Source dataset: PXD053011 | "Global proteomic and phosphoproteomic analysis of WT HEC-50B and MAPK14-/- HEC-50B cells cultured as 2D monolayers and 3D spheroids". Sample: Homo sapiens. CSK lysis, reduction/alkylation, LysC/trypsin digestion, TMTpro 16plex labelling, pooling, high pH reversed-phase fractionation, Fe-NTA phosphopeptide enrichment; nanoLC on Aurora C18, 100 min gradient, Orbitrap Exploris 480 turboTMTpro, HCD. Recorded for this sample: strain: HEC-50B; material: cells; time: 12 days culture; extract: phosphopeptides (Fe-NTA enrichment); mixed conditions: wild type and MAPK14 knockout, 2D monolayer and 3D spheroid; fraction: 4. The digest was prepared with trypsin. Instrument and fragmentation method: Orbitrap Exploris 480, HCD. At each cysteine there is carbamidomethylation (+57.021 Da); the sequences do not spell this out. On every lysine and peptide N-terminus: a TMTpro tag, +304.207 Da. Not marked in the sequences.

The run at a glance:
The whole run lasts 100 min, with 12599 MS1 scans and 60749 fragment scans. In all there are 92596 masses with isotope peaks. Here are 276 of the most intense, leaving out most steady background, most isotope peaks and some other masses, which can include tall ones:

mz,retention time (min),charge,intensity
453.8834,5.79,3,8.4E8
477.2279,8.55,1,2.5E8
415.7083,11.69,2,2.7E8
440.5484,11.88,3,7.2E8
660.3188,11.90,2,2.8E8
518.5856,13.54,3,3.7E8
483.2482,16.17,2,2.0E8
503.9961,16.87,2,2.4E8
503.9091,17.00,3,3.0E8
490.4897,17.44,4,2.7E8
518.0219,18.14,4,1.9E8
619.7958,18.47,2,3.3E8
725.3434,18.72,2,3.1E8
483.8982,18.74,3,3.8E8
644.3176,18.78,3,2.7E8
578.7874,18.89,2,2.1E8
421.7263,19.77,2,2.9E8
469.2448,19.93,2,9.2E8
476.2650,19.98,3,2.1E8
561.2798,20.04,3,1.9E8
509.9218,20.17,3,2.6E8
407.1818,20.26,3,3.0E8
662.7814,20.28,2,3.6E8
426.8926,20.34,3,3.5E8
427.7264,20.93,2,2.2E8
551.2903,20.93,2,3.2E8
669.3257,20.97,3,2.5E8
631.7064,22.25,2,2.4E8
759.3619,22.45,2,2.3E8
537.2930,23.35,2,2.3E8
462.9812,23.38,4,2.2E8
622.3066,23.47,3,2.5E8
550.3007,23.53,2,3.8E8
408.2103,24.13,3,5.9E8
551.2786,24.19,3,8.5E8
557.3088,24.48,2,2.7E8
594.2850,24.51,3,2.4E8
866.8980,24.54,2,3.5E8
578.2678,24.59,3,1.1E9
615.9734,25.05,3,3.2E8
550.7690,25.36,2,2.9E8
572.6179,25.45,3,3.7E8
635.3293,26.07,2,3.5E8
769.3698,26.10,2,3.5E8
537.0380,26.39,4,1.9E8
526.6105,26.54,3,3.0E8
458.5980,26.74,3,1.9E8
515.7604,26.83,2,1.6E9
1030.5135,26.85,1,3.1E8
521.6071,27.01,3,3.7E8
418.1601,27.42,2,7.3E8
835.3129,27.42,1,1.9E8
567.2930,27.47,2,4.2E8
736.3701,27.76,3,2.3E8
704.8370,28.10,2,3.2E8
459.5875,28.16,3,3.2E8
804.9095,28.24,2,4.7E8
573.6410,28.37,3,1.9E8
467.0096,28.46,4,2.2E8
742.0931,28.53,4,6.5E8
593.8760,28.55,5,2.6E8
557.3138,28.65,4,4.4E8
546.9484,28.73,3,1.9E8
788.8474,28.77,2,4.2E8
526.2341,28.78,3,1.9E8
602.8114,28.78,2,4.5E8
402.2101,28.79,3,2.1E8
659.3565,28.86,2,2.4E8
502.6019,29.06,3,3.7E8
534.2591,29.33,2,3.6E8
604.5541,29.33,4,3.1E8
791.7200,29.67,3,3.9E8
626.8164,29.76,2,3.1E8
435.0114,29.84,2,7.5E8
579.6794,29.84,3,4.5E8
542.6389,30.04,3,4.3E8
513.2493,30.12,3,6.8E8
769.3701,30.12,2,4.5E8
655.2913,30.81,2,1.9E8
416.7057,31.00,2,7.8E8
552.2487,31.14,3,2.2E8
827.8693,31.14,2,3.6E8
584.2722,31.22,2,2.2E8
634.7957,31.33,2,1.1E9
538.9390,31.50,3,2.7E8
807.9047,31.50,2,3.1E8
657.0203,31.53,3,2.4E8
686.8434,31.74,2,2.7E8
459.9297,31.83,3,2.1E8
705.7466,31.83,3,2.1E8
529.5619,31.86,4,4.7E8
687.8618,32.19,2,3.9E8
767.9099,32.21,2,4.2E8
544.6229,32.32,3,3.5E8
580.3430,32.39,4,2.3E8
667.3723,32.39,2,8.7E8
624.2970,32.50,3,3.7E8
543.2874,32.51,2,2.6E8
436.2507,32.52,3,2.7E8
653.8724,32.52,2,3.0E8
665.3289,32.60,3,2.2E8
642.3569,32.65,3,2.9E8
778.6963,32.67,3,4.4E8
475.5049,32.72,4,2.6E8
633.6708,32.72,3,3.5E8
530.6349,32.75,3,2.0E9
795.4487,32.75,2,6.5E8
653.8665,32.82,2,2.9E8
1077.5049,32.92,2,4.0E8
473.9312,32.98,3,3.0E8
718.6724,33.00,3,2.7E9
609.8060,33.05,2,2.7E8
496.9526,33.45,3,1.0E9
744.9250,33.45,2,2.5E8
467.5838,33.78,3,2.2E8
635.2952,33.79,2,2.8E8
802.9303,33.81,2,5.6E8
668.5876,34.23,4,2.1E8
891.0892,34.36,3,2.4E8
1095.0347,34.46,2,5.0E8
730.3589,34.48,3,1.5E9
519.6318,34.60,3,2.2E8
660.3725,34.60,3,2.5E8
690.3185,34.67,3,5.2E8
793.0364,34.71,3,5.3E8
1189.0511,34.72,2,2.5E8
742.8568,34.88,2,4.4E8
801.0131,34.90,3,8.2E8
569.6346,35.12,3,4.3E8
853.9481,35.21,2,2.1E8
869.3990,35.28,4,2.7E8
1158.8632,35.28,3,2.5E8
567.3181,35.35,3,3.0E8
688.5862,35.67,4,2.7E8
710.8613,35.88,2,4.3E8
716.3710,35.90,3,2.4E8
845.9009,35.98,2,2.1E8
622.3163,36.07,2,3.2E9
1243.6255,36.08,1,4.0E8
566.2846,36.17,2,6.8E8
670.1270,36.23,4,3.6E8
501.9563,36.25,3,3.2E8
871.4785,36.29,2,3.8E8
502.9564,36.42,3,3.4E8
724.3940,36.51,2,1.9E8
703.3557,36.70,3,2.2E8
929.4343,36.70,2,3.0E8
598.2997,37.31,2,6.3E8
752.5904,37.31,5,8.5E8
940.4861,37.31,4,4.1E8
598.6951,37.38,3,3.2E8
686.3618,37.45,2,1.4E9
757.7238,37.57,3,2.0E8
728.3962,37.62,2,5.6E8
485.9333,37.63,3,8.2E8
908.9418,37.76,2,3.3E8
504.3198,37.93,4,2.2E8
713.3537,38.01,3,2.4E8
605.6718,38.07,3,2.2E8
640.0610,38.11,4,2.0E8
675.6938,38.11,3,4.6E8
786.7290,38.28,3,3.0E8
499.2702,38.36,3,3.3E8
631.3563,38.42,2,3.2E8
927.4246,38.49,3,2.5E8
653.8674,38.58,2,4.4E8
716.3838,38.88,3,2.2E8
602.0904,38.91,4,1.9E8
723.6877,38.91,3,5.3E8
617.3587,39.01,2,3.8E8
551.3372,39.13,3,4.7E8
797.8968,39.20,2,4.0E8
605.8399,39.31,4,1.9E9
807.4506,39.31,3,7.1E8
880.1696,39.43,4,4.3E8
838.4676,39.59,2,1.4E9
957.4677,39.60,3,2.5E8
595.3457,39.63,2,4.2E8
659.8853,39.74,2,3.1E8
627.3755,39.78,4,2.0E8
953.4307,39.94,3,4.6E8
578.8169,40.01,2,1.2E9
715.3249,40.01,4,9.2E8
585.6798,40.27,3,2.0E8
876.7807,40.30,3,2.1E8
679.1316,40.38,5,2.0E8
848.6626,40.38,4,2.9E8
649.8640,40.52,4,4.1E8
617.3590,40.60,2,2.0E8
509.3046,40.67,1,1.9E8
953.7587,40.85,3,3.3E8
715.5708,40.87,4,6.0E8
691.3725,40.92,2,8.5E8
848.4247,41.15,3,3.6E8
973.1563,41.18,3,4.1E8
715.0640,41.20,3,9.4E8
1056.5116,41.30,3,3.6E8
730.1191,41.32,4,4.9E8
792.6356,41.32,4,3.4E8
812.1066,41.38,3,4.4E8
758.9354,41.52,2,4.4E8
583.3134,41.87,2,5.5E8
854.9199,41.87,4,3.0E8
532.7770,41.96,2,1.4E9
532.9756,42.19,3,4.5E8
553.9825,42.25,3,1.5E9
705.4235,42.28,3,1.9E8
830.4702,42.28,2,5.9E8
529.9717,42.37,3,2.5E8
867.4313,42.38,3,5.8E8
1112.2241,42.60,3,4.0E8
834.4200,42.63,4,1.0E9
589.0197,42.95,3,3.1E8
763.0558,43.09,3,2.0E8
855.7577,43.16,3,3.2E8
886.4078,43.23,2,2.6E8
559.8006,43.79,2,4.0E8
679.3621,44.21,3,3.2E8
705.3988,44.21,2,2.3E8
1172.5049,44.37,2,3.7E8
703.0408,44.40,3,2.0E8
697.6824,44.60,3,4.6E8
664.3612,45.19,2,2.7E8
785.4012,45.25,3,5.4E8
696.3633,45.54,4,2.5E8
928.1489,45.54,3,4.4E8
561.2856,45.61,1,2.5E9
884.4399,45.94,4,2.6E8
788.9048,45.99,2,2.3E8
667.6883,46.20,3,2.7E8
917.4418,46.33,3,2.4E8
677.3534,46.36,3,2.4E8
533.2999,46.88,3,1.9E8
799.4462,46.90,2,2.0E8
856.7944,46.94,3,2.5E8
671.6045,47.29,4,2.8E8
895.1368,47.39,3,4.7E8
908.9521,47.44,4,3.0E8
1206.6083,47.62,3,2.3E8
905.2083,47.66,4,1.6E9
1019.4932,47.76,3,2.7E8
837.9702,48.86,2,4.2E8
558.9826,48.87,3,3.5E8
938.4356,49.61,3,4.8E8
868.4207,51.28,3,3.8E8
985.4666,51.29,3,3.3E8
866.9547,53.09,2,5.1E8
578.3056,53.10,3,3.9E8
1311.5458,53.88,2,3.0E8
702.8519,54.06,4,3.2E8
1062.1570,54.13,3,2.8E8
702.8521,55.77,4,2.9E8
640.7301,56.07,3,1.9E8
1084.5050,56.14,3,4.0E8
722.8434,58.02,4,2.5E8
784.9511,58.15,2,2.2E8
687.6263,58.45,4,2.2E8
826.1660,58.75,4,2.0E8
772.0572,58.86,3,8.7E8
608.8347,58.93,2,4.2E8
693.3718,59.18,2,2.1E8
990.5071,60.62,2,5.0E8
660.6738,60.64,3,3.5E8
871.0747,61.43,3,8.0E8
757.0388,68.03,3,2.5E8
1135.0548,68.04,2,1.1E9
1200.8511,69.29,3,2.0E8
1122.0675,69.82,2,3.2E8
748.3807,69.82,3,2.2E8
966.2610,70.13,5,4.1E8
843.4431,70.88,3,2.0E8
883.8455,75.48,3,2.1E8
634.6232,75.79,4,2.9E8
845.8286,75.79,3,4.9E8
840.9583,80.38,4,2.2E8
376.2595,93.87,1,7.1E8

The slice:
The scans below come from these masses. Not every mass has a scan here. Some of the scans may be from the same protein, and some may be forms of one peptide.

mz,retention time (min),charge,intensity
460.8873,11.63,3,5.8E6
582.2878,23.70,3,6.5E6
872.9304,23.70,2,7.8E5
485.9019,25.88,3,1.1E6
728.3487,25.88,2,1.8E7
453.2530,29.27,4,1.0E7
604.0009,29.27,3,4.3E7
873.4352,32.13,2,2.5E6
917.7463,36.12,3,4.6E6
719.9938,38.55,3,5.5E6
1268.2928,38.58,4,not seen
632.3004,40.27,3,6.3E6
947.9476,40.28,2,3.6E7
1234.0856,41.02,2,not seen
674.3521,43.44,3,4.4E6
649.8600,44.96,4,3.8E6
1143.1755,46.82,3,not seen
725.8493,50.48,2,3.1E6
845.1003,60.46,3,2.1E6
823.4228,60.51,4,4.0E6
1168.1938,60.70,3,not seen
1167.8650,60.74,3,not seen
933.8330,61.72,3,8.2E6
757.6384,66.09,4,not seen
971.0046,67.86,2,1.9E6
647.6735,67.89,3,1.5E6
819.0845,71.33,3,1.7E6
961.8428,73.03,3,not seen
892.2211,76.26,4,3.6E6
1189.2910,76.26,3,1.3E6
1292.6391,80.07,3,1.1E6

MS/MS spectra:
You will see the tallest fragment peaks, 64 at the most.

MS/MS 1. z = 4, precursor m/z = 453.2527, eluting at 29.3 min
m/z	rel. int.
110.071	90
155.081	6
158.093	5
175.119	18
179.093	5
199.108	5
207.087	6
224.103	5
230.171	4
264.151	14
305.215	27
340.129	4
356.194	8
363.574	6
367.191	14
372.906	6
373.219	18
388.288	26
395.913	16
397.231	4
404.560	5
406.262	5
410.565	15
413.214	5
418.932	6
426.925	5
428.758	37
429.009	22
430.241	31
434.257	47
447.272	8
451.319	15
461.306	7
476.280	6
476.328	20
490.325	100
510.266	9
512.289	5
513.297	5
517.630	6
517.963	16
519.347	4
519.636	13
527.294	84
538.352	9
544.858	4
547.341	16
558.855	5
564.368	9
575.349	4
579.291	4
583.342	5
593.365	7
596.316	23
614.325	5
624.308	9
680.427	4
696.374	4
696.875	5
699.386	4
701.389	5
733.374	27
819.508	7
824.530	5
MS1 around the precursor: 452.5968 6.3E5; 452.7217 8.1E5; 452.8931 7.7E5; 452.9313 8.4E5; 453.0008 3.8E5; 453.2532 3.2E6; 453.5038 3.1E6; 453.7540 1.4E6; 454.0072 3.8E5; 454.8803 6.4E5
Likeliest peptide: EIKHS[+79.9663]PGPTR, 99%
Source protein: Optineurin (OPTN, Q96CV9)
Peak identities: 110.071 Imm-H, 155.081 int PG, 158.093 y1-NH3, 175.119 y1, 199.108 int PT, 264.151 y5^2+, 305.215 whole tag, 356.194 y3-NH3, 367.191 y7-H3PO4^2+, 372.906 b4^3+, 373.219 y3, 406.262 a1, 413.214 y4-NH3, 428.758 precursor-H3PO4^4+, 429.009 precursor-H3PO4^4+ isotope, 430.241 y4, 434.257 b1, 490.325 b3^2+, 510.266 y5-NH3, 519.347 a2, 527.294 y5, 547.341 b2, 558.855 b4^2+, 583.342 y8-H3PO4^2+, 593.365 b5-H3PO4^2+, 596.316 y6-H3PO4, 733.374 y7-H3PO4

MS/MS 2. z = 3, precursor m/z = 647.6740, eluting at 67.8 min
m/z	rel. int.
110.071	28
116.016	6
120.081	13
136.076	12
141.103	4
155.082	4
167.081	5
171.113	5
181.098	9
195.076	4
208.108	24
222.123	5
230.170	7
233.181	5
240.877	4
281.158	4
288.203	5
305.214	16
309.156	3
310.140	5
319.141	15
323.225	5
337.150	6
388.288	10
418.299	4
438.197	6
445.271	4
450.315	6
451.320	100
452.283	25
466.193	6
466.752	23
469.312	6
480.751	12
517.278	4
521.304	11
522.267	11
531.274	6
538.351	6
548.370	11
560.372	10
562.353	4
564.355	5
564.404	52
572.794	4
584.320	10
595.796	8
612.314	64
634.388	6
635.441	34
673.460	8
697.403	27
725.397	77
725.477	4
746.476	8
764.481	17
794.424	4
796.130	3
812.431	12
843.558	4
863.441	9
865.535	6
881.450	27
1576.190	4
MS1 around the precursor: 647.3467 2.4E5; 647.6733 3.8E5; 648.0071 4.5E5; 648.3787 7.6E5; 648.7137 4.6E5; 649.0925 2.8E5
Likeliest peptide: FCLSS[+79.9663]PTEALK, 98%
Source protein: Putative Polycomb group protein ASXL2 (ASXL2, Q76L83)
Peak identities: 120.081 Imm-F, 305.214 whole tag, 451.320 y1, 452.283 b1, 564.404 y2, 584.320 a2, 612.314 b2, 635.441 y3, 697.403 a3, 725.397 b3, 746.476 y4-H2O, 764.481 y4, 794.424 b4-H2O, 812.431 b4, 865.535 y5, 881.450 b5-H3PO4

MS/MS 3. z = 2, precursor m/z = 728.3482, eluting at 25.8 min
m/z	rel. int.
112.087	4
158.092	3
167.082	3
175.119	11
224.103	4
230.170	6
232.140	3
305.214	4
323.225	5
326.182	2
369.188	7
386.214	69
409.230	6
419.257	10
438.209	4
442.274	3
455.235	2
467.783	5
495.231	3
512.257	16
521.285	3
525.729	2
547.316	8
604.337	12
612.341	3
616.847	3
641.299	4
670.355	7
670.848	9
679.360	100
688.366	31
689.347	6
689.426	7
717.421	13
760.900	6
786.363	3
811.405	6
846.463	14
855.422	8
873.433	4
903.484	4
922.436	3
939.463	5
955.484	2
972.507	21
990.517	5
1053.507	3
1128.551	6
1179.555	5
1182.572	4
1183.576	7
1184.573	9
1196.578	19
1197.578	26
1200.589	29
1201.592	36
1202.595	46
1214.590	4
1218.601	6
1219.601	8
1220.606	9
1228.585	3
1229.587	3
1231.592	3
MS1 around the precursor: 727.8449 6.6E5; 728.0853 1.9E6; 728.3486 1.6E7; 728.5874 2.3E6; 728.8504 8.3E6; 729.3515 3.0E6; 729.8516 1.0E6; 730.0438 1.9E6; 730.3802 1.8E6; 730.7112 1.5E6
Likeliest peptide: NQGIEGS[+79.9663]PGGR, 99%
Source protein: Coiled-coil domain-containing protein 9B (CCDC9B, Q6ZUT6)
Peak identities: 112.087 Imm-R-NH3, 158.092 y1-NH3, 175.119 y1, 232.140 y2, 305.214 whole tag, 369.188 y4-NH3, 386.214 y4, 419.257 b1, 455.235 y5-H3PO4, 512.257 y6-H3PO4, 547.316 b2, 604.337 b3, 641.299 y7-H3PO4, 679.360 precursor-H3PO4^2+, 689.426 a4, 717.421 b4, 811.405 y9-H3PO4, 846.463 b5, 903.484 b6, 939.463 y10-H3PO4, 972.507 b7-H3PO4

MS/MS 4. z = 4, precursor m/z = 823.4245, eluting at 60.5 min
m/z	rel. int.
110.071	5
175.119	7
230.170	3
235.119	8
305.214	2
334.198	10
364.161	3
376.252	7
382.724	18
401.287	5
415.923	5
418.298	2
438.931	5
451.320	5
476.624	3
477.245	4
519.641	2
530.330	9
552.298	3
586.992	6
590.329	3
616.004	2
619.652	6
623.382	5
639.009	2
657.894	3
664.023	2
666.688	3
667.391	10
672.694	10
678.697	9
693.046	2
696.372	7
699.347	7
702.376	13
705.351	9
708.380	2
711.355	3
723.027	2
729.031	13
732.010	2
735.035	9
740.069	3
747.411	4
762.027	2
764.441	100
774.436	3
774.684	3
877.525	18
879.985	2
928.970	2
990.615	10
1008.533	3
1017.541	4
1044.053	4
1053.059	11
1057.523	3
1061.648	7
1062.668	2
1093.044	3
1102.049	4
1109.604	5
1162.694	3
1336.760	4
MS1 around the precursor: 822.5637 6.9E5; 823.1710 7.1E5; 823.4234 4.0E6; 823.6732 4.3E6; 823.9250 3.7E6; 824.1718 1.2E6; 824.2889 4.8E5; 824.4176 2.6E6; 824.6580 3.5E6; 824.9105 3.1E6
Likeliest peptide: APS[+79.9663]RKDS[+79.9663]LESDSSTAIIPHELIR, 55%; or APS[+79.9663]RKDSLES[+79.9663]DSSTAIIPHELIR, 40%
Source protein: Suppressor of fused homolog (SUFU, Q9UMX1)
Peak identities for the first candidate: 110.071 Imm-H, 175.119 y1, 235.119 int PH, 305.214 whole tag, 334.198 y5^2+, 364.161 int PHE, 376.252 b1, 382.724 y6^2+, 401.287 y3, 477.245 int IPHE, 530.330 y4, 590.329 int PHELI, 623.382 b6-H3PO4^2+, 667.391 y5, 705.351 y21^4+, 747.411 y6-NH3, 764.441 y6, 877.525 y7, 928.970 b11-H3PO4^2+, 990.615 y8, 1061.648 y9, 1102.049 b15-H3PO4^2+, 1162.694 y10, 1336.760 y12

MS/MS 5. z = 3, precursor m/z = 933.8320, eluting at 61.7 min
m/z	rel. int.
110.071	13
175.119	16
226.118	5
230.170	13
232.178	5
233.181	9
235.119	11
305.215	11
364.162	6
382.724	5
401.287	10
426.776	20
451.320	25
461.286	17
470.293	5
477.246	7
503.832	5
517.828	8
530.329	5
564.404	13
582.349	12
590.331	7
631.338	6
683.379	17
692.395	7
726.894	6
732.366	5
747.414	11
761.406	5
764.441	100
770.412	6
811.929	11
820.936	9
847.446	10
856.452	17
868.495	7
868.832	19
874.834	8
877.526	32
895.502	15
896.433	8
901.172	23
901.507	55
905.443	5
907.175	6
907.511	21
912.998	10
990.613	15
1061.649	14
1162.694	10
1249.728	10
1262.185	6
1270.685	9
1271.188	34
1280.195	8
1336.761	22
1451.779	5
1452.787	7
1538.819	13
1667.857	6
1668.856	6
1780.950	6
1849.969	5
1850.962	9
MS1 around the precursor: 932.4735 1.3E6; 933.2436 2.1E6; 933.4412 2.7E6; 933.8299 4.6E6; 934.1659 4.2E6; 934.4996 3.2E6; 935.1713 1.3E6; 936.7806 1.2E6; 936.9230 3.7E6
Likeliest peptide: KDS[+79.9663]LESDSSTAIIPHELIR, 99%
Source protein: Suppressor of fused homolog (SUFU, Q9UMX1)
Peak identities: 110.071 Imm-H, 175.119 y1, 235.119 int PH, 305.215 whole tag, 364.162 int PHE, 382.724 y6^2+, 401.287 y3, 426.776 b2^2+, 461.286 b3-H3PO4^2+, 477.246 int IPHE, 517.828 b4-H3PO4^2+, 530.329 y4, 582.349 b5-H3PO4^2+, 590.331 int PHELI, 631.338 b5^2+, 683.379 b7-H3PO4^2+, 726.894 b8-H3PO4^2+, 732.366 b7^2+, 747.414 y6-NH3, 761.406 y14-NH3^2+, 764.441 y6, 770.412 b9-H3PO4^2+, 820.936 b10-H3PO4^2+, 856.452 b11-H3PO4^2+, 877.526 y7, 896.433 b11-H2O^2+, 901.172 precursor-H3PO4^3+, 901.507 precursor-H3PO4^3+ isotope, 905.443 b11^2+, 912.998 b12-H3PO4^2+, 990.613 y8, 1061.649 y9, 1162.694 y10, 1249.728 y11, 1336.761 y12, 1451.779 y13, 1452.787 b8-H3PO4, 1538.819 y14, 1667.857 y15, 1668.856 y15 isotope, 1780.950 y16, 1849.969 y17-H3PO4, 1850.962 y17-H3PO4 isotope

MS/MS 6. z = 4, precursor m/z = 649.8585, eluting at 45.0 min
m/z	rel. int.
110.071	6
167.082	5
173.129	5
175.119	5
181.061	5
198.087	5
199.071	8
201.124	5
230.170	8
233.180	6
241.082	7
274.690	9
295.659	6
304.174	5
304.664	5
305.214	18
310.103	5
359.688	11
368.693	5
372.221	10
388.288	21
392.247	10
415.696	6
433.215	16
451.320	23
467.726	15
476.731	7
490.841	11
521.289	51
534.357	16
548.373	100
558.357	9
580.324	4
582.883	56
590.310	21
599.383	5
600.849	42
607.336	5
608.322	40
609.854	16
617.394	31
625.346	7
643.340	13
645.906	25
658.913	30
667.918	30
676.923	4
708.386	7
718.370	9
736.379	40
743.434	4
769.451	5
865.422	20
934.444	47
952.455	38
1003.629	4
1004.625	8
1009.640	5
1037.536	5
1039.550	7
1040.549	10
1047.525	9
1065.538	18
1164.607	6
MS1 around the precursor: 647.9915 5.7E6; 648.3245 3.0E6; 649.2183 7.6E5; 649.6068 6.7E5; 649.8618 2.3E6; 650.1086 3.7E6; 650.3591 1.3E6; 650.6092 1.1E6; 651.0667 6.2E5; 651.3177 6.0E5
Likeliest peptide: SESQESLVTS[+79.9663]PSKPK, 98%
Source protein: Putative Polycomb group protein ASXL2 (ASXL2, Q76L83)
Peak identities: 173.129 int SL-CO, 201.124 int SL, 274.690 y2^2+, 305.214 whole tag, 392.247 b1, 451.320 y1, 490.841 y3^2+, 521.289 b2, 534.357 y4^2+, 548.373 y2, 580.324 a3, 582.883 y5^2+, 590.310 b3-H2O, 608.322 b3, 617.394 y6-H3PO4^2+, 667.918 y7-H3PO4^2+, 708.386 a4, 718.370 b4-H2O, 736.379 b4, 865.422 b5, 934.444 b6-H2O, 952.455 b6, 1047.525 b7-H2O, 1065.538 b7, 1164.607 b8

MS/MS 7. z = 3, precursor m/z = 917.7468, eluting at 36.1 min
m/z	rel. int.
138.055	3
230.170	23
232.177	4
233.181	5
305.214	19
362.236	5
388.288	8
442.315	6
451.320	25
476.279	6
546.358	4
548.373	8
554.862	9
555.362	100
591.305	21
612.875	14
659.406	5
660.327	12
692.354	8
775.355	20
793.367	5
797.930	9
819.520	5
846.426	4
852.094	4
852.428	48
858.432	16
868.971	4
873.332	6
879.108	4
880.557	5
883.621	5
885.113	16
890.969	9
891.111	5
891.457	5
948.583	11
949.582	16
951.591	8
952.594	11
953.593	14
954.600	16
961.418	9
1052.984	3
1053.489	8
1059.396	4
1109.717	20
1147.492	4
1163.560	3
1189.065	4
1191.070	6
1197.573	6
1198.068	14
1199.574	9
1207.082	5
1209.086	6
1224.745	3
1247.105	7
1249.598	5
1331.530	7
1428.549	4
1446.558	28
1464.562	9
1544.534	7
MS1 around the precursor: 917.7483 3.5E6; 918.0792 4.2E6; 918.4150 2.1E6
Likeliest peptide: GNDS[+79.9663]DGEGES[+79.9663]DDPEKK, 99%
Source protein: Vacuolar protein sorting-associated protein 4B (VPS4B, O75351)
Peak identities: 305.214 whole tag, 362.236 b1, 442.315 y2^2+, 451.320 y1, 476.279 b2, 546.358 y4-H2O^2+, 555.362 y4^2+, 591.305 b3, 612.875 y5^2+, 659.406 int PEK, 660.327 b4-H3PO4, 775.355 b5-H3PO4, 797.930 y9-H3PO4^2+, 873.332 b5, 883.621 y2, 890.969 y11-H3PO4^2+, 961.418 b7-H3PO4, 1059.396 b7, 1109.717 y4, 1147.492 b9-H3PO4, 1224.745 y5, 1544.534 b12-H3PO4

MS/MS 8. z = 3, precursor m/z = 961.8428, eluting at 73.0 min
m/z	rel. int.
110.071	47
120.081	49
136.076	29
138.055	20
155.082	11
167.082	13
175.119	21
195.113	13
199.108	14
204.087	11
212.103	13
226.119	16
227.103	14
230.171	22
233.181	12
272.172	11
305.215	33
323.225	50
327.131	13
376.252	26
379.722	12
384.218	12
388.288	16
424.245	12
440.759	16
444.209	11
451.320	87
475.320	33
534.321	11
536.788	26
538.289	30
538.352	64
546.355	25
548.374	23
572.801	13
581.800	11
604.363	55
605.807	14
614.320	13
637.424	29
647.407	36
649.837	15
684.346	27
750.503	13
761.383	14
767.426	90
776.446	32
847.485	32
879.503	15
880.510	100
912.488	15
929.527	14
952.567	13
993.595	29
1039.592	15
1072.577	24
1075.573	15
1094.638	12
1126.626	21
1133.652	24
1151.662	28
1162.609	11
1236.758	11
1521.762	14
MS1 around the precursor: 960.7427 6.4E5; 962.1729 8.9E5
Likeliest peptide: AVATEANNSTFFSISSSDLVSK, 99%
Source protein: Vacuolar protein sorting-associated protein 4B (VPS4B, O75351)
Peak identities: 120.081 Imm-F, 305.215 whole tag, 376.252 b1, 451.320 y1, 475.320 b2, 538.352 y2, 546.355 b3, 637.424 y3, 647.407 b4, 750.503 y4, 776.446 b5, 847.485 b6, 952.567 y6, 1039.592 y7, 1075.573 b8, 1126.626 y8, 1162.609 b9

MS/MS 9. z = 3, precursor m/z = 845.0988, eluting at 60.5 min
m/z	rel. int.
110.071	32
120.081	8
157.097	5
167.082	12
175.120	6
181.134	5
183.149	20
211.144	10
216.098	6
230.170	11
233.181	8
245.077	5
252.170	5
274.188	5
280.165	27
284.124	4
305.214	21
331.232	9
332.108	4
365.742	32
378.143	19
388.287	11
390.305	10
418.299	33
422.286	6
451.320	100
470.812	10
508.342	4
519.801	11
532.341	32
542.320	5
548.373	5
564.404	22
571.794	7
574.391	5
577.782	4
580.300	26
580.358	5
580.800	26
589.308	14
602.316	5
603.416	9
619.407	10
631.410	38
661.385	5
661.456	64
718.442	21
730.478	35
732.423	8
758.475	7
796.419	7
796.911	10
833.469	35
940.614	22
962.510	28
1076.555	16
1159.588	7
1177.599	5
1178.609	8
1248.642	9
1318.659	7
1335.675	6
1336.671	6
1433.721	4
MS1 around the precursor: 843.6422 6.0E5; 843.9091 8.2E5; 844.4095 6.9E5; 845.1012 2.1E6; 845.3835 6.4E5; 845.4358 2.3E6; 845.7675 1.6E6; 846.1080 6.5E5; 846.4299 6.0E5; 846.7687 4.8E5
Likeliest peptide: LNVSDENTASCPLS[+79.9663]PIK, 99%
Source protein: Isoform 3 of Ligand-dependent nuclear receptor corepressor-like protein (LCORL, Q8N3X6-3)
Peak identities: 183.149 int PL-CO, 211.144 int PL, 216.098 int NT, 245.077 int DE, 305.214 whole tag, 331.232 y3^2+, 332.108 int SDE, 365.742 y4-H3PO4^2+, 378.143 int PLS[+79.9663], 390.305 a1, 418.299 b1, 422.286 y5-H3PO4^2+, 451.320 y1, 470.812 y6-H3PO4^2+, 519.801 y6^2+, 532.341 b2, 564.404 y2, 603.416 a3, 631.410 b3, 661.456 y3, 718.442 b4, 730.478 y4-H3PO4, 833.469 b5, 940.614 y6-H3PO4, 962.510 b6, 1076.555 b7, 1159.588 b8-H2O, 1177.599 b8, 1248.642 b9, 1335.675 b10, 1336.671 b10 isotope

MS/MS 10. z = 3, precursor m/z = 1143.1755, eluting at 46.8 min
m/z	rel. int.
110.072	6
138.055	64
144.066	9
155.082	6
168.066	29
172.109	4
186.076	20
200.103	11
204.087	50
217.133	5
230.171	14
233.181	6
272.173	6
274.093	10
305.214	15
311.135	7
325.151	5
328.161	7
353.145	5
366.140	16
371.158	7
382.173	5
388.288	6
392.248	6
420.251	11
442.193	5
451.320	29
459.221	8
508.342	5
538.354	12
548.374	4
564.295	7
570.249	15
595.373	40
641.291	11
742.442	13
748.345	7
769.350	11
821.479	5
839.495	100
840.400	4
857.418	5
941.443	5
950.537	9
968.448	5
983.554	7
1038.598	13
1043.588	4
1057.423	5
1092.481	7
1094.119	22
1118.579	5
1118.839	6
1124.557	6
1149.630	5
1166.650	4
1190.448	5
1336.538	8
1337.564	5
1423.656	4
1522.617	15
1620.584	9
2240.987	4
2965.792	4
Likeliest peptide: SGDS[+79.9663]DQTDEDGEPGSEAQAQAQPFGSK with an M+1 precursor, 95%
Source protein: Melanophilin (MLPH, Q9BV36)
Peak identities: 155.082 int PG, 172.109 int AQ-CO, 200.103 int AQ, 305.214 whole tag, 328.161 int QAQ, 371.158 int EPGS, 392.248 b1, 420.251 y5^2+, 442.193 int PGSEA, 451.320 y1, 538.354 y2, 564.295 b3, 570.249 int PGSEAQ, 595.373 y3, 742.442 y4, 748.345 b5-H3PO4, 821.479 y5-H2O, 839.495 y5, 1038.598 y7, 1057.423 b7-H2O, 1092.481 b8-H3PO4, 1149.630 y8-NH3, 1166.650 y8, 1190.448 b8, 1336.538 b10-H3PO4, 1522.617 b12-H3PO4, 1620.584 b12

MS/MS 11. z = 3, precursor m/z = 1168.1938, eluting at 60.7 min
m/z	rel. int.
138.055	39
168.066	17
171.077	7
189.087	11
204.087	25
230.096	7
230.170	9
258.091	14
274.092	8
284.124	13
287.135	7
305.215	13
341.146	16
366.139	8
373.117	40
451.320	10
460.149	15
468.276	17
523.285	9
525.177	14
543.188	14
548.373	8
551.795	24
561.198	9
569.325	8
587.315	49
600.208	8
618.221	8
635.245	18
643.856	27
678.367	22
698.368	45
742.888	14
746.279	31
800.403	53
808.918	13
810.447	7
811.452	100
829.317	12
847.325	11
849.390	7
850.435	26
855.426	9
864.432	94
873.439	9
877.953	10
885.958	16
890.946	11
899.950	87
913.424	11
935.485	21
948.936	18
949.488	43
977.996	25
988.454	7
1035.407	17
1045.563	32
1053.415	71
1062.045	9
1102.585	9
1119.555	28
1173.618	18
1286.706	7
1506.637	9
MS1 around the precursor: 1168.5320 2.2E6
Likeliest peptide: YTELPHGAIS[+79.9663]EDQAVGPADIPCDSTGQTST with an M+1 precursor, 99%
Source protein: dCTP pyrophosphatase 1 (DCTPP1, Q9H773)
Peak identities: 189.087 y2-H2O, 230.096 int PC-CO, 258.091 int PC, 284.124 int PAD, 287.135 int TGQ, 305.215 whole tag, 341.146 int GPAD, 373.117 int PCD, 460.149 int PCDS, 468.276 b1, 523.285 b6^2+, 551.795 b7^2+, 561.198 int PCDST, 569.325 b2, 587.315 b8^2+, 618.221 int PCDSTG, 643.856 b9^2+, 678.367 b10-H3PO4^2+, 698.368 b3, 742.888 b11-H3PO4^2+, 800.403 b12-H3PO4^2+, 811.452 b4, 849.390 b12^2+, 864.432 b13-H3PO4^2+, 899.950 b14-H3PO4^2+, 913.424 b13^2+, 948.936 b14^2+, 949.488 b15-H3PO4^2+, 977.996 b16-H3PO4^2+, 1035.407 y10-H2O, 1045.563 b6, 1053.415 y10, 1062.045 b18-H3PO4^2+, 1102.585 b7, 1119.555 b19-H3PO4^2+, 1173.618 b8, 1286.706 b9, 1506.637 y15

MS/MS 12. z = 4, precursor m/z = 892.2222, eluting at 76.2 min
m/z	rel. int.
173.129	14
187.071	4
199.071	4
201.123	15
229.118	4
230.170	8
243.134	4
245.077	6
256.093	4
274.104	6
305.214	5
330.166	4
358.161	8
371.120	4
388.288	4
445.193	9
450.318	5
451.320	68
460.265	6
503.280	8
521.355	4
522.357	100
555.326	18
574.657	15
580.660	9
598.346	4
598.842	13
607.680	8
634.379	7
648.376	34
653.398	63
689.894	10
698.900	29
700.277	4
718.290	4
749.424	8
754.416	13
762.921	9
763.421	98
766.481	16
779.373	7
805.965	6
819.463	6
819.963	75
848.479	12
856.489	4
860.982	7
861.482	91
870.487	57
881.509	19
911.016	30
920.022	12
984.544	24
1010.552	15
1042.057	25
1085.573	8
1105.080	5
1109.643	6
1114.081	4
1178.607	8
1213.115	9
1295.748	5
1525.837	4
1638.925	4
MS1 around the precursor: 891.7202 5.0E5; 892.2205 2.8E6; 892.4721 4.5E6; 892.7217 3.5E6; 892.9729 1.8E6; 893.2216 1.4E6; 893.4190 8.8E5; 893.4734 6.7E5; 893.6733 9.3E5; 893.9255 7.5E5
Likeliest peptide: KQEDSVTELTVEDSGESLEDLMAK, 99%
Source protein: Ubiquitin-like modifier-activating enzyme 5 (UBA5, Q9GZZ9)
Peak identities: 173.129 int VT-CO, 187.071 int GE, 201.123 int VT, 229.118 int VE, 243.134 int EL, 245.077 int ED, 256.093 int SGE-H2O, 274.104 int SGE, 305.214 whole tag, 330.166 int VTE, 358.161 int LED, 445.193 int TVED, 451.320 y1, 522.357 y2, 555.326 b4^2+, 598.842 b5^2+, 648.376 b6^2+, 653.398 y3, 689.894 b7-H2O^2+, 698.900 b7^2+, 754.416 b8-H2O^2+, 763.421 b8^2+, 766.481 y4, 819.963 b9^2+, 861.482 b10-H2O^2+, 870.487 b10^2+, 881.509 y5, 911.016 b11-H2O^2+, 920.022 b11^2+, 984.544 b12^2+, 1010.552 y6, 1042.057 b13^2+, 1085.573 b14^2+, 1105.080 b15-H2O^2+, 1109.643 b4, 1114.081 b15^2+, 1178.607 b16^2+, 1213.115 b17-H2O^2+, 1295.748 b6, 1525.837 b8, 1638.925 b9

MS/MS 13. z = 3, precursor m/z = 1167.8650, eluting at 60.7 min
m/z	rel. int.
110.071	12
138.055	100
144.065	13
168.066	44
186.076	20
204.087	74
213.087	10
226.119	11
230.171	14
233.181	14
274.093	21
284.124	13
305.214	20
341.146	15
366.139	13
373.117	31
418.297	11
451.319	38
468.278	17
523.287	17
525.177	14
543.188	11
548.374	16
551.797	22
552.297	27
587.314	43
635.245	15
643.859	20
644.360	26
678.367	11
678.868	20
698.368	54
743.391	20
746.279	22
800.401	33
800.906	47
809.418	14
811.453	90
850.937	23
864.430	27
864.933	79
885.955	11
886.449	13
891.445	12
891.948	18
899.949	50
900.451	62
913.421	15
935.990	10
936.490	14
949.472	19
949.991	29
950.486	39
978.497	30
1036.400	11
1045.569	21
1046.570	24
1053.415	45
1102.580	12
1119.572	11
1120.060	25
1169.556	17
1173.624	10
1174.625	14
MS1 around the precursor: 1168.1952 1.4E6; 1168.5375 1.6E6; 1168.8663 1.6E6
Likeliest peptide: YTELPHGAIS[+79.9663]EDQAVGPADIPCDSTGQTST, 90%
Source protein: dCTP pyrophosphatase 1 (DCTPP1, Q9H773)
Peak identities: 110.071 Imm-H, 226.119 int GPA, 284.124 int PAD, 305.214 whole tag, 341.146 int GPAD, 373.117 int PCD, 468.278 b1, 523.287 b6^2+, 551.797 b7^2+, 552.297 b7^2+ isotope, 587.314 b8^2+, 643.859 b9^2+, 644.360 b9^2+ isotope, 678.367 b10-H3PO4^2+, 698.368 b3, 800.401 b12-H3PO4^2+, 800.906 b12-H3PO4^2+ isotope, 811.453 b4, 864.430 b13-H3PO4^2+, 899.949 b14-H3PO4^2+, 900.451 b14-H3PO4^2+ isotope, 913.421 b13^2+, 1045.569 b6, 1046.570 b6 isotope, 1053.415 y10, 1102.580 b7, 1173.624 b8, 1174.625 b8 isotope

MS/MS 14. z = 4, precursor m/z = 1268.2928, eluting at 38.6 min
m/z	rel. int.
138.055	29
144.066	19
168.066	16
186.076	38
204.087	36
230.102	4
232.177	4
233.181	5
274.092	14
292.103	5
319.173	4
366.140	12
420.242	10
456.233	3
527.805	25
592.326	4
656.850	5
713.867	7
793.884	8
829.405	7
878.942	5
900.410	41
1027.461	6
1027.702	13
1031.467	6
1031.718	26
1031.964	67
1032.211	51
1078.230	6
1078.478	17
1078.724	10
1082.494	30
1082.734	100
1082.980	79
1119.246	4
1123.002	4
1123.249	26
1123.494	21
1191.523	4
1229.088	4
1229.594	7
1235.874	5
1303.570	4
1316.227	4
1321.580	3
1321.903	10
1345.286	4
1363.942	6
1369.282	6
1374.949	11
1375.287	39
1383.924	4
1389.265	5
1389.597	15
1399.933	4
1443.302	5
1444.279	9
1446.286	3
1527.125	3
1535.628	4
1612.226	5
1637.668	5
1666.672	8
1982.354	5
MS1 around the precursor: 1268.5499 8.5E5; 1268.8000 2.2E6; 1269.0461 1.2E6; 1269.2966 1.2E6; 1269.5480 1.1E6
Likeliest peptide: DKSDEENCAVATCRPDEFQCSDGNCIHGSR with O-linked sugar of composition HexNAc1Hex1NeuAc2 (+947.323 Da) (unlocalised), 90%
Source protein: Low-density lipoprotein receptor (LDLR, P01130)
Peak identities: 138.055 HexNAc fragment oxonium, 144.066 HexNAc fragment oxonium, 168.066 HexNAc-2H2O oxonium, 186.076 HexNAc-H2O oxonium, 204.087 HexNAc oxonium, 274.092 NeuAc-H2O oxonium, 292.103 NeuAc oxonium, 319.173 y3, 366.140 HexHexNAc oxonium, 420.242 b1, 456.233 y4, 527.805 b4^2+, 592.326 b5^2+, 656.850 b6^2+, 713.867 b7^2+, 793.884 b8^2+, 829.405 b9^2+, 878.942 b10^2+, 900.410 y8, 1031.467 Y0^4+, 1031.718 Y0^4+ isotope, 1031.964 Y0^4+ 2nd isotope, 1032.211 Y0^4+ 3rd isotope, 1229.088 b16^2+, 1229.594 b16^2+ isotope, 1374.949 Y0^3+, 1375.287 Y0^3+ isotope, 1612.226 b22^2+, 1666.672 y14

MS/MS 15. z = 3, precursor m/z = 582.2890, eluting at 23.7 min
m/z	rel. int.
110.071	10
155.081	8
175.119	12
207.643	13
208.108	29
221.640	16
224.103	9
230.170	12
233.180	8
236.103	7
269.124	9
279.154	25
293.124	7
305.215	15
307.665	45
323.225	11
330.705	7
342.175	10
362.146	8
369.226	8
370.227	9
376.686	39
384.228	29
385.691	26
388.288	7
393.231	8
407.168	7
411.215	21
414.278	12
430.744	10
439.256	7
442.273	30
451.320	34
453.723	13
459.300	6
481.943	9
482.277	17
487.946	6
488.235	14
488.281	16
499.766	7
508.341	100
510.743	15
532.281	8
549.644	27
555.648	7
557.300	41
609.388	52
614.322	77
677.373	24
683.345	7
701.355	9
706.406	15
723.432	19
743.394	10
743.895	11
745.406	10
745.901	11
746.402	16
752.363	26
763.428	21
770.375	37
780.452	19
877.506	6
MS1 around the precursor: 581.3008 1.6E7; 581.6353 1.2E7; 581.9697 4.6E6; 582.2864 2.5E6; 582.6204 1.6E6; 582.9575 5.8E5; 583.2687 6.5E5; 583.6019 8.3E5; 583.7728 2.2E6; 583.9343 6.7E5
Likeliest peptide: HDGSS[+79.9663]PGNTGK, 90%; or HDGS[+79.9663]SPGNTGK, 10%
Source protein: Zinc finger and BTB domain-containing protein 38 (ZBTB38, Q8NAP3)
Peak identities for the first candidate: 110.071 Imm-H, 155.081 int PG, 221.640 b1^2+, 269.124 int PGN, 279.154 b2^2+, 305.215 whole tag, 307.665 b3^2+, 342.175 b4-H2O^2+, 385.691 b5-H3PO4^2+, 414.278 a1, 430.744 y6-NH3^2+, 439.256 y6^2+, 442.273 b1, 451.320 y1, 508.341 y2, 557.300 b2, 609.388 y3, 614.322 b3, 683.345 b4-H2O, 701.355 b4, 706.406 y4-NH3, 723.432 y4, 763.428 y5-NH3, 770.375 b5-H3PO4, 780.452 y5, 877.506 y6

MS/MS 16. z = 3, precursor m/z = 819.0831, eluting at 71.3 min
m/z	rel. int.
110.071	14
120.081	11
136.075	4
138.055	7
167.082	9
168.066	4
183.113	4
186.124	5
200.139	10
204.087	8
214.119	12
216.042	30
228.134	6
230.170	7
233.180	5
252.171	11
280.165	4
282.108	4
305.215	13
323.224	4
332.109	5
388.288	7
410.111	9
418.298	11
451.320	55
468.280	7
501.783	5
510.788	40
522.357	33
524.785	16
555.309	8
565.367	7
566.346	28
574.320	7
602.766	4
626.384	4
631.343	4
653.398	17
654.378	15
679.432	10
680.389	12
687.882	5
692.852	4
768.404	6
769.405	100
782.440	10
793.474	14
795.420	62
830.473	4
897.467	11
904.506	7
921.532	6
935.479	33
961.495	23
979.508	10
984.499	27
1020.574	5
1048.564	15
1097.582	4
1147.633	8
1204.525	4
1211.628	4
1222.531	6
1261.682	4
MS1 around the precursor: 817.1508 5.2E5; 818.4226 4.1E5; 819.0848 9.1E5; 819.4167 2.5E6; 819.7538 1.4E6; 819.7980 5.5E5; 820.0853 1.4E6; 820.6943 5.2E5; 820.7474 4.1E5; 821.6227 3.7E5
Likeliest peptide: LFDDPSY[+79.9663]VNVQNLDK, 90%; or LFDDPS[+79.9663]YVNVQNLDK, 5%
Source protein: SHC-transforming protein 1 (SHC1, P29353)
Peak identities for the first candidate: 120.081 Imm-F, 136.075 Imm-Y, 216.042 Imm-Y(ph), 305.215 whole tag, 418.298 b1, 451.320 y1, 565.367 b2, 566.346 y2, 679.432 y3, 680.389 b3, 793.474 y4, 795.420 b4, 904.506 y5-NH3, 921.532 y5, 961.495 b6-H2O, 979.508 b6, 1204.525 b7-H2O, 1222.531 b7

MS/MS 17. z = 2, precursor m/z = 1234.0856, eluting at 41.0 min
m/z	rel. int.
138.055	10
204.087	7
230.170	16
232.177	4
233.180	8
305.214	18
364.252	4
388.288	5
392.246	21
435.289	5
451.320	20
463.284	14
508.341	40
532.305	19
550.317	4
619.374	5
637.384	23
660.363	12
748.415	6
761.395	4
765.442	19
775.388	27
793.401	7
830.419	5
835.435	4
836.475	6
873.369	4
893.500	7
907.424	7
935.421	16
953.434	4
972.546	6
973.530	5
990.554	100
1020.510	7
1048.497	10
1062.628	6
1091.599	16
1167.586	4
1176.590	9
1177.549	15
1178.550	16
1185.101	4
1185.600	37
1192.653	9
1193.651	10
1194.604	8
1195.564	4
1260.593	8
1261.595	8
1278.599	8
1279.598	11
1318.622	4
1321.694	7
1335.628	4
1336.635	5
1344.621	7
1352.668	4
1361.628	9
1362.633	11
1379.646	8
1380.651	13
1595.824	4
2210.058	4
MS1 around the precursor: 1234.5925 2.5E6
Likeliest peptide: SAS[+79.9663]QDCIETTPGAQEGK, 99%
Source protein: Amyloid-beta A4 precursor protein-binding family A member 2 (APBA2, Q99767)
Peak identities: 305.214 whole tag, 364.252 a1, 392.246 b1, 435.289 a2, 451.320 y1, 463.284 b2, 508.341 y2, 532.305 b3-H3PO4, 619.374 y3-H2O, 637.384 y3, 660.363 b4-H3PO4, 748.415 y4-NH3, 765.442 y4, 775.388 b5-H3PO4, 836.475 y5, 873.369 b5, 893.500 y6, 935.421 b6-H3PO4, 972.546 y7-H2O, 973.530 y7-NH3, 990.554 y7, 1048.497 b7-H3PO4, 1091.599 y8, 1177.549 b8-H3PO4, 1178.550 b8-H3PO4 isotope, 1185.101 precursor-H3PO4^2+, 1192.653 y9, 1193.651 y9 isotope, 1278.599 b9-H3PO4, 1279.598 b9-H3PO4 isotope, 1321.694 y10, 1379.646 b10-H3PO4, 1380.651 b10-H3PO4 isotope

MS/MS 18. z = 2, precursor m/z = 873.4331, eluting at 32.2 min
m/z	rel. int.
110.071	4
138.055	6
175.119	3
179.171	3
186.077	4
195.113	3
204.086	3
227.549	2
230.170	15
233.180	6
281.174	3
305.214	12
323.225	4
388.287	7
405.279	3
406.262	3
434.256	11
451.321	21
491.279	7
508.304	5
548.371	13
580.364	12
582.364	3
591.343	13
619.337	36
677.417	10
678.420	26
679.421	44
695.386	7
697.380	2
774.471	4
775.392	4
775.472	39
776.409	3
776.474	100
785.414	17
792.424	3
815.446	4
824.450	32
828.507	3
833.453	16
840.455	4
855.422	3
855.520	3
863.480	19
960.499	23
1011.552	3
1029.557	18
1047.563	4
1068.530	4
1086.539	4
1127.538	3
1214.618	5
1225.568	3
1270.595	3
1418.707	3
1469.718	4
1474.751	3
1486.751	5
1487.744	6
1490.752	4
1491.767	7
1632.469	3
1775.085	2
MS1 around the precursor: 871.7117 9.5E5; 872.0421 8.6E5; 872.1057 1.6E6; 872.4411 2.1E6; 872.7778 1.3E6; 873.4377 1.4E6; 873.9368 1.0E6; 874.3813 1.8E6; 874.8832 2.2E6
Likeliest peptide: EGQPS[+79.9663]PADEK, 99%
Source protein: Vacuolar protein sorting-associated protein 4B (VPS4B, O75351)
Peak identities: 305.214 whole tag, 406.262 a1, 434.256 b1, 451.321 y1, 491.279 b2, 580.364 y2, 591.343 a3, 619.337 b3, 695.386 y3, 785.414 b5-H3PO4, 824.450 precursor-H3PO4^2+, 863.480 y5, 1029.557 y7-H3PO4, 1068.530 b8-H3PO4, 1127.538 y7

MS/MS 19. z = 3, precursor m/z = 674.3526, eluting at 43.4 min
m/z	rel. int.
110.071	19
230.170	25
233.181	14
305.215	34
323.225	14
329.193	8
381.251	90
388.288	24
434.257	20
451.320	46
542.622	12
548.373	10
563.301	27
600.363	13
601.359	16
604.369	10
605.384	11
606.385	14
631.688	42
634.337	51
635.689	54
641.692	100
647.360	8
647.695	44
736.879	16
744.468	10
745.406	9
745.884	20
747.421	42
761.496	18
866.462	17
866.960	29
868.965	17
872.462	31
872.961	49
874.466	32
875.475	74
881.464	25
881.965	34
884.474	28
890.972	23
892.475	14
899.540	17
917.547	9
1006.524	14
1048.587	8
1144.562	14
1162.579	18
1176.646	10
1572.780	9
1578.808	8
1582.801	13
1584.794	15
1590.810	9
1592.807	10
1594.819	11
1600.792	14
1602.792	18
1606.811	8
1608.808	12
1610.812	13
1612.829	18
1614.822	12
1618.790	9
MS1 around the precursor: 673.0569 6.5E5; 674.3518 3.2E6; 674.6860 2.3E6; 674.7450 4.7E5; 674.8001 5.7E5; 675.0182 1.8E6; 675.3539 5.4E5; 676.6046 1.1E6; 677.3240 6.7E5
Likeliest peptide: EEALQMSS[+79.9663]PGRK, 85%; or EEALQMS[+79.9663]SPGRK, 10%
Source protein: Putative Polycomb group protein ASXL2 (ASXL2, Q76L83)
Peak identities for the first candidate: 305.215 whole tag, 381.251 y4^2+, 434.257 b1, 451.320 y1, 563.301 b2, 634.337 b3, 641.692 precursor-H3PO4^3+, 736.879 b11-H3PO4^2+, 744.468 y4-NH3, 745.406 y11-H3PO4^2+, 747.421 b4, 761.496 y4, 875.475 b5, 917.547 y6-H3PO4, 1006.524 b6, 1048.587 y7-H3PO4, 1162.579 b8-H3PO4, 1176.646 y8-H3PO4

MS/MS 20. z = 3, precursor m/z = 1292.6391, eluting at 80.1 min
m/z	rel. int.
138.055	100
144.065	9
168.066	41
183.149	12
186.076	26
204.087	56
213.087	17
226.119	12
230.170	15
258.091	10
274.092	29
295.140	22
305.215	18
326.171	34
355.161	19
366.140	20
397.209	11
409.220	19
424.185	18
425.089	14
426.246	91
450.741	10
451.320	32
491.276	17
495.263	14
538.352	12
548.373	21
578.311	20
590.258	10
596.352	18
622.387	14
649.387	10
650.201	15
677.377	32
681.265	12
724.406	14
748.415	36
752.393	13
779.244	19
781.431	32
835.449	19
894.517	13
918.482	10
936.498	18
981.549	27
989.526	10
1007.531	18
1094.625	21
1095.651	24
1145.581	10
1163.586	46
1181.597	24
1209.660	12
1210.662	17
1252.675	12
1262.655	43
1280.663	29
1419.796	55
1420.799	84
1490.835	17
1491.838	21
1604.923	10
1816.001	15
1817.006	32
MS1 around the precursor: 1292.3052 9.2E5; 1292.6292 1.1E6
Likeliest peptide: GESVASTASSVPCS[+79.9663]PQEPDLAPLDLSLGGAGIPGPR with an M+2 precursor, 98%
Source protein: Coiled-coil domain-containing protein 9B (CCDC9B, Q6ZUT6)
Peak identities: 213.087 int PD, 226.119 int PQ, 258.091 int PC, 305.215 whole tag, 326.171 int PDL, 355.161 int PQE, 397.209 int PDLA, 409.220 y4-NH3, 425.089 int PCS[+79.9663], 426.246 y4, 491.276 b2, 578.311 b3, 596.352 y6, 649.387 a4, 650.201 int PCS[+79.9663]PQ, 677.377 b4, 724.406 y8, 748.415 b5, 779.244 int PCS[+79.9663]PQE, 781.431 y9, 835.449 b6, 894.517 y10, 918.482 b7-H2O, 936.498 b7, 981.549 y11, 989.526 b8-H2O, 1007.531 b8, 1094.625 y12, 1163.586 b10-H2O, 1181.597 b10, 1209.660 y13, 1210.662 y13 isotope, 1252.675 a11, 1262.655 b11-H2O, 1280.663 b11, 1419.796 y15, 1420.799 y15 isotope, 1490.835 y16, 1491.838 y16 isotope, 1816.001 y19, 1817.006 y19 isotope

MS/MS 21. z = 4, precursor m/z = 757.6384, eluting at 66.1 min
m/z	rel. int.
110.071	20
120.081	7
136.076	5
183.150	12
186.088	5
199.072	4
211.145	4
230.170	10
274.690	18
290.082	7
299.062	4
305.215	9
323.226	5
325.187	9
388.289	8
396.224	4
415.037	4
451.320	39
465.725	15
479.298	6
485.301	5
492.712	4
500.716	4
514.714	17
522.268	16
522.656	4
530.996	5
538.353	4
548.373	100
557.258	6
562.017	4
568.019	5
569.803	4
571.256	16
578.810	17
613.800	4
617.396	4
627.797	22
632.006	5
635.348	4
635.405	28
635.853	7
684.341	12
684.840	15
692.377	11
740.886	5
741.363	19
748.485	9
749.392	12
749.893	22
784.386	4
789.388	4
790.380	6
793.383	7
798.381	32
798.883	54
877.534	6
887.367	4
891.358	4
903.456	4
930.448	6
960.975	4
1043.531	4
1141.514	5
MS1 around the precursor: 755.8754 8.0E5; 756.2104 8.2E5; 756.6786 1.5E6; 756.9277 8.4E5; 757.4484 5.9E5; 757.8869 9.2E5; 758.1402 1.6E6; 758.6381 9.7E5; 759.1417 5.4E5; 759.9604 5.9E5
Likeliest peptide: TSS[+79.9663]ACHILINNPINACELSPK, 40%; or TS[+79.9663]SACHILINNPINACELSPK, 40%; or T[+79.9663]SSACHILINNPINACELSPK, 20%
Source protein: Centriolar coiled-coil protein of 110 kDa (CCP110, O43303)
Peak identities for the first candidate: 110.071 Imm-H, 183.150 int PI-CO, 186.088 int NA, 211.145 int PI, 274.690 y2^2+, 290.082 int CE, 305.215 whole tag, 325.187 int NPI, 396.224 int PINA, 451.320 y1, 465.725 b6-H3PO4^2+, 514.714 b6^2+, 522.268 b7-H3PO4^2+, 548.373 y2, 571.256 b7^2+, 578.810 b8-H3PO4^2+, 617.396 y3-H2O, 627.797 b8^2+, 635.348 b9-H3PO4^2+, 635.405 y3, 684.341 b9^2+, 684.840 b9^2+ isotope, 692.377 b10-H3PO4^2+, 741.363 b10^2+, 748.485 y4, 749.392 b11-H3PO4^2+, 793.383 b5-H3PO4, 798.381 b11^2+, 798.883 b11^2+ isotope, 877.534 y5, 891.358 b5, 903.456 b13^2+, 930.448 b6-H3PO4, 1043.531 b7-H3PO4, 1141.514 b7

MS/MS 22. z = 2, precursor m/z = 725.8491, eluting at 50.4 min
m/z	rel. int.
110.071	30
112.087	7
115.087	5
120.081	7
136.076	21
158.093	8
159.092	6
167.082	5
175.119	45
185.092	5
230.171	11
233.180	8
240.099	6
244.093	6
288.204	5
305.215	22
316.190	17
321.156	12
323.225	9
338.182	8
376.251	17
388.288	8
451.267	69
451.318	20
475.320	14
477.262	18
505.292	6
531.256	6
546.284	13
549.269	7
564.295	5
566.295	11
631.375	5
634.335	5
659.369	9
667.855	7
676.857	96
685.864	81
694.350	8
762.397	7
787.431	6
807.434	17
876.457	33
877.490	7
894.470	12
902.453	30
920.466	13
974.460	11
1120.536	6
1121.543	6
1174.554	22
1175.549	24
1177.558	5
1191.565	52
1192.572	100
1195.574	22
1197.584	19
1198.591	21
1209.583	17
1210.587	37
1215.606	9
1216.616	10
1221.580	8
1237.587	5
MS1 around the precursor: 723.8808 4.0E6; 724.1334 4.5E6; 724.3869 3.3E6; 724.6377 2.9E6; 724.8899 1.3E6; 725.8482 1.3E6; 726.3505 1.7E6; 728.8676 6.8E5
Likeliest peptide: GDS[+79.9663]LQDLYR, 99%
Source protein: Connector enhancer of kinase suppressor of ras 2 (CNKSR2, Q8WXI2)
Peak identities: 112.087 Imm-R-NH3, 136.076 Imm-Y, 158.093 y1-NH3, 175.119 y1, 305.215 whole tag, 321.156 y2-NH3, 338.182 y2, 451.267 y3, 477.262 b2, 546.284 b3-H3PO4, 549.269 y4-NH3, 566.295 y4, 659.369 b4-H3PO4, 676.857 precursor-H3PO4^2+, 694.350 y5, 787.431 b5-H3PO4, 807.434 y6, 876.457 y7-H3PO4, 902.453 b6-H3PO4

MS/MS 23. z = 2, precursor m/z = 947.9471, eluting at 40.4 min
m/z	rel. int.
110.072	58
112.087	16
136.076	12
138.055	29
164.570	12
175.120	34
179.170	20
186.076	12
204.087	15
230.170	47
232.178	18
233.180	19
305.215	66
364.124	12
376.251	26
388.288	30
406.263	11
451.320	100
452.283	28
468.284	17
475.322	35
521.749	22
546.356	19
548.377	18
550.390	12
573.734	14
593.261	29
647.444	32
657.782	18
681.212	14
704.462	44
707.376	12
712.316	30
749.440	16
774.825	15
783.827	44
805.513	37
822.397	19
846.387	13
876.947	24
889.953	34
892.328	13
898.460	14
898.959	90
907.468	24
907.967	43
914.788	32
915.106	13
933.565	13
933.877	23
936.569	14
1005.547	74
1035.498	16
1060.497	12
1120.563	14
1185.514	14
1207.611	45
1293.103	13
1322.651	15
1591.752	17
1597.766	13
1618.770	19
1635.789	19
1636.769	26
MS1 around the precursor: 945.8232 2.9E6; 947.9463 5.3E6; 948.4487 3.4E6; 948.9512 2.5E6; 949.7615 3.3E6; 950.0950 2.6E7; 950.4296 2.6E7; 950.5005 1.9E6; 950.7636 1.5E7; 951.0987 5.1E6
Likeliest peptide: TS[+79.9663]DSDQQAYLVQR, 98%
Source protein: Optineurin (OPTN, Q96CV9)
Peak identities: 112.087 Imm-R-NH3, 136.076 Imm-Y, 175.120 y1, 305.215 whole tag, 406.263 b1, 749.440 y6, 898.959 precursor-H3PO4^2+, 1005.547 y8, 1120.563 y9, 1207.611 y10, 1322.651 y11

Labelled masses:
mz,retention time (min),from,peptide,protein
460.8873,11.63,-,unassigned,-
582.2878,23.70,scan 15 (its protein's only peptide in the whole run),HDGSS[+79.9663]PGNTGK (site uncertain),ZBTB38 (rests on one peptide)
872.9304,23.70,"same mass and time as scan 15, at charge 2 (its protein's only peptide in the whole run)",HDGSS[+79.9663]PGNTGK (site uncertain),ZBTB38 (rests on one peptide)
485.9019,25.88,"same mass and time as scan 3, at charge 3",NQGIEGS[+79.9663]PGGR,CCDC9B
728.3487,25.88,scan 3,NQGIEGS[+79.9663]PGGR,CCDC9B
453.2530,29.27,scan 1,EIKHS[+79.9663]PGPTR,OPTN
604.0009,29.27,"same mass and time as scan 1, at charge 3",EIKHS[+79.9663]PGPTR,OPTN
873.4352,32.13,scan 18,EGQPS[+79.9663]PADEK,VPS4B
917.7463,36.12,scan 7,GNDS[+79.9663]DGEGES[+79.9663]DDPEKK,VPS4B
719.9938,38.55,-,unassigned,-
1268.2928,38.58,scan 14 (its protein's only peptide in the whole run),"DKSDEENCAVATCRPDEFQCSDGNCIHGSR, carrying O-linked sugar of composition HexNAc1Hex1NeuAc2 (+947.323 Da) at an undetermined site",LDLR (rests on one peptide)
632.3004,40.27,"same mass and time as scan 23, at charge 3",TS[+79.9663]DSDQQAYLVQR,OPTN
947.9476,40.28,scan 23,TS[+79.9663]DSDQQAYLVQR,OPTN
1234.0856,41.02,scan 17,SAS[+79.9663]QDCIETTPGAQEGK,APBA2
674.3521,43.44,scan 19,EEALQMSS[+79.9663]PGRK (site uncertain),ASXL2
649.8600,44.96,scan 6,SESQESLVTS[+79.9663]PSKPK,ASXL2
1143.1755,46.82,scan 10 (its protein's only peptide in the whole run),SGDS[+79.9663]DQTDEDGEPGSEAQAQAQPFGSK with an M+1 precursor,MLPH (rests on one peptide)
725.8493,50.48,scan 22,GDS[+79.9663]LQDLYR,CNKSR2
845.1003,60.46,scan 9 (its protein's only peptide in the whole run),LNVSDENTASCPLS[+79.9663]PIK,LCORL (rests on one peptide)
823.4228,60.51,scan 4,APS[+79.9663]RKDS[+79.9663]LESDSSTAIIPHELIR (site uncertain),SUFU
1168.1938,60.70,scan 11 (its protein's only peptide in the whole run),YTELPHGAIS[+79.9663]EDQAVGPADIPCDSTGQTST with an M+1 precursor,DCTPP1 (rests on one peptide)
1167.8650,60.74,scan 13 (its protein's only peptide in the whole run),YTELPHGAIS[+79.9663]EDQAVGPADIPCDSTGQTST,DCTPP1 (rests on one peptide)
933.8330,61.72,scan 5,KDS[+79.9663]LESDSSTAIIPHELIR,SUFU
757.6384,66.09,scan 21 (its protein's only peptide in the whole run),TSS[+79.9663]ACHILINNPINACELSPK (site uncertain),CCP110 (rests on one peptide)
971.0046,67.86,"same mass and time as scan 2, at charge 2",FCLSS[+79.9663]PTEALK,ASXL2
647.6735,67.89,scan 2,FCLSS[+79.9663]PTEALK,ASXL2
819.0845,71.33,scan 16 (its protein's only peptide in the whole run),LFDDPSY[+79.9663]VNVQNLDK (site uncertain),SHC1 (rests on one peptide)
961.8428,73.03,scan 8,AVATEANNSTFFSISSSDLVSK,VPS4B
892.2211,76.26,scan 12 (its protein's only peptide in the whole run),KQEDSVTELTVEDSGESLEDLMAK,UBA5 (rests on one peptide)
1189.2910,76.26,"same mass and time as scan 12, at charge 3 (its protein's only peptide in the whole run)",KQEDSVTELTVEDSGESLEDLMAK,UBA5 (rests on one peptide)
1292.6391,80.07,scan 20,GESVASTASSVPCS[+79.9663]PQEPDLAPLDLSLGGAGIPGPR with an M+2 precursor,CCDC9B

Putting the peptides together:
- Scans 1 and 23: 2 peptides of Optineurin (OPTN, Q96CV9). These scans cover residues 194-203 and 525-537 of its 577 residues.
- Scans 2, 6 and 19: 3 peptides of Putative Polycomb group protein ASXL2 (ASXL2, Q76L83). These scans cover residues 433-444, 515-529 and 1150-1160 of its 1435 residues.
- Scans 3 and 20: 2 peptides of Coiled-coil domain-containing protein 9B (CCDC9B, Q6ZUT6). These scans cover residues 187-197 and 398-433 of its 534 residues.
- Scans 4 and 5: 2 peptides of Suppressor of fused homolog (SUFU, Q9UMX1). These scans cover residues 340-362 of its 484 residues.
- Scans 7, 8 and 18: 3 peptides of Vacuolar protein sorting-associated protein 4B (VPS4B, O75351). These scans cover residues 89-114 and 186-207 of its 444 residues.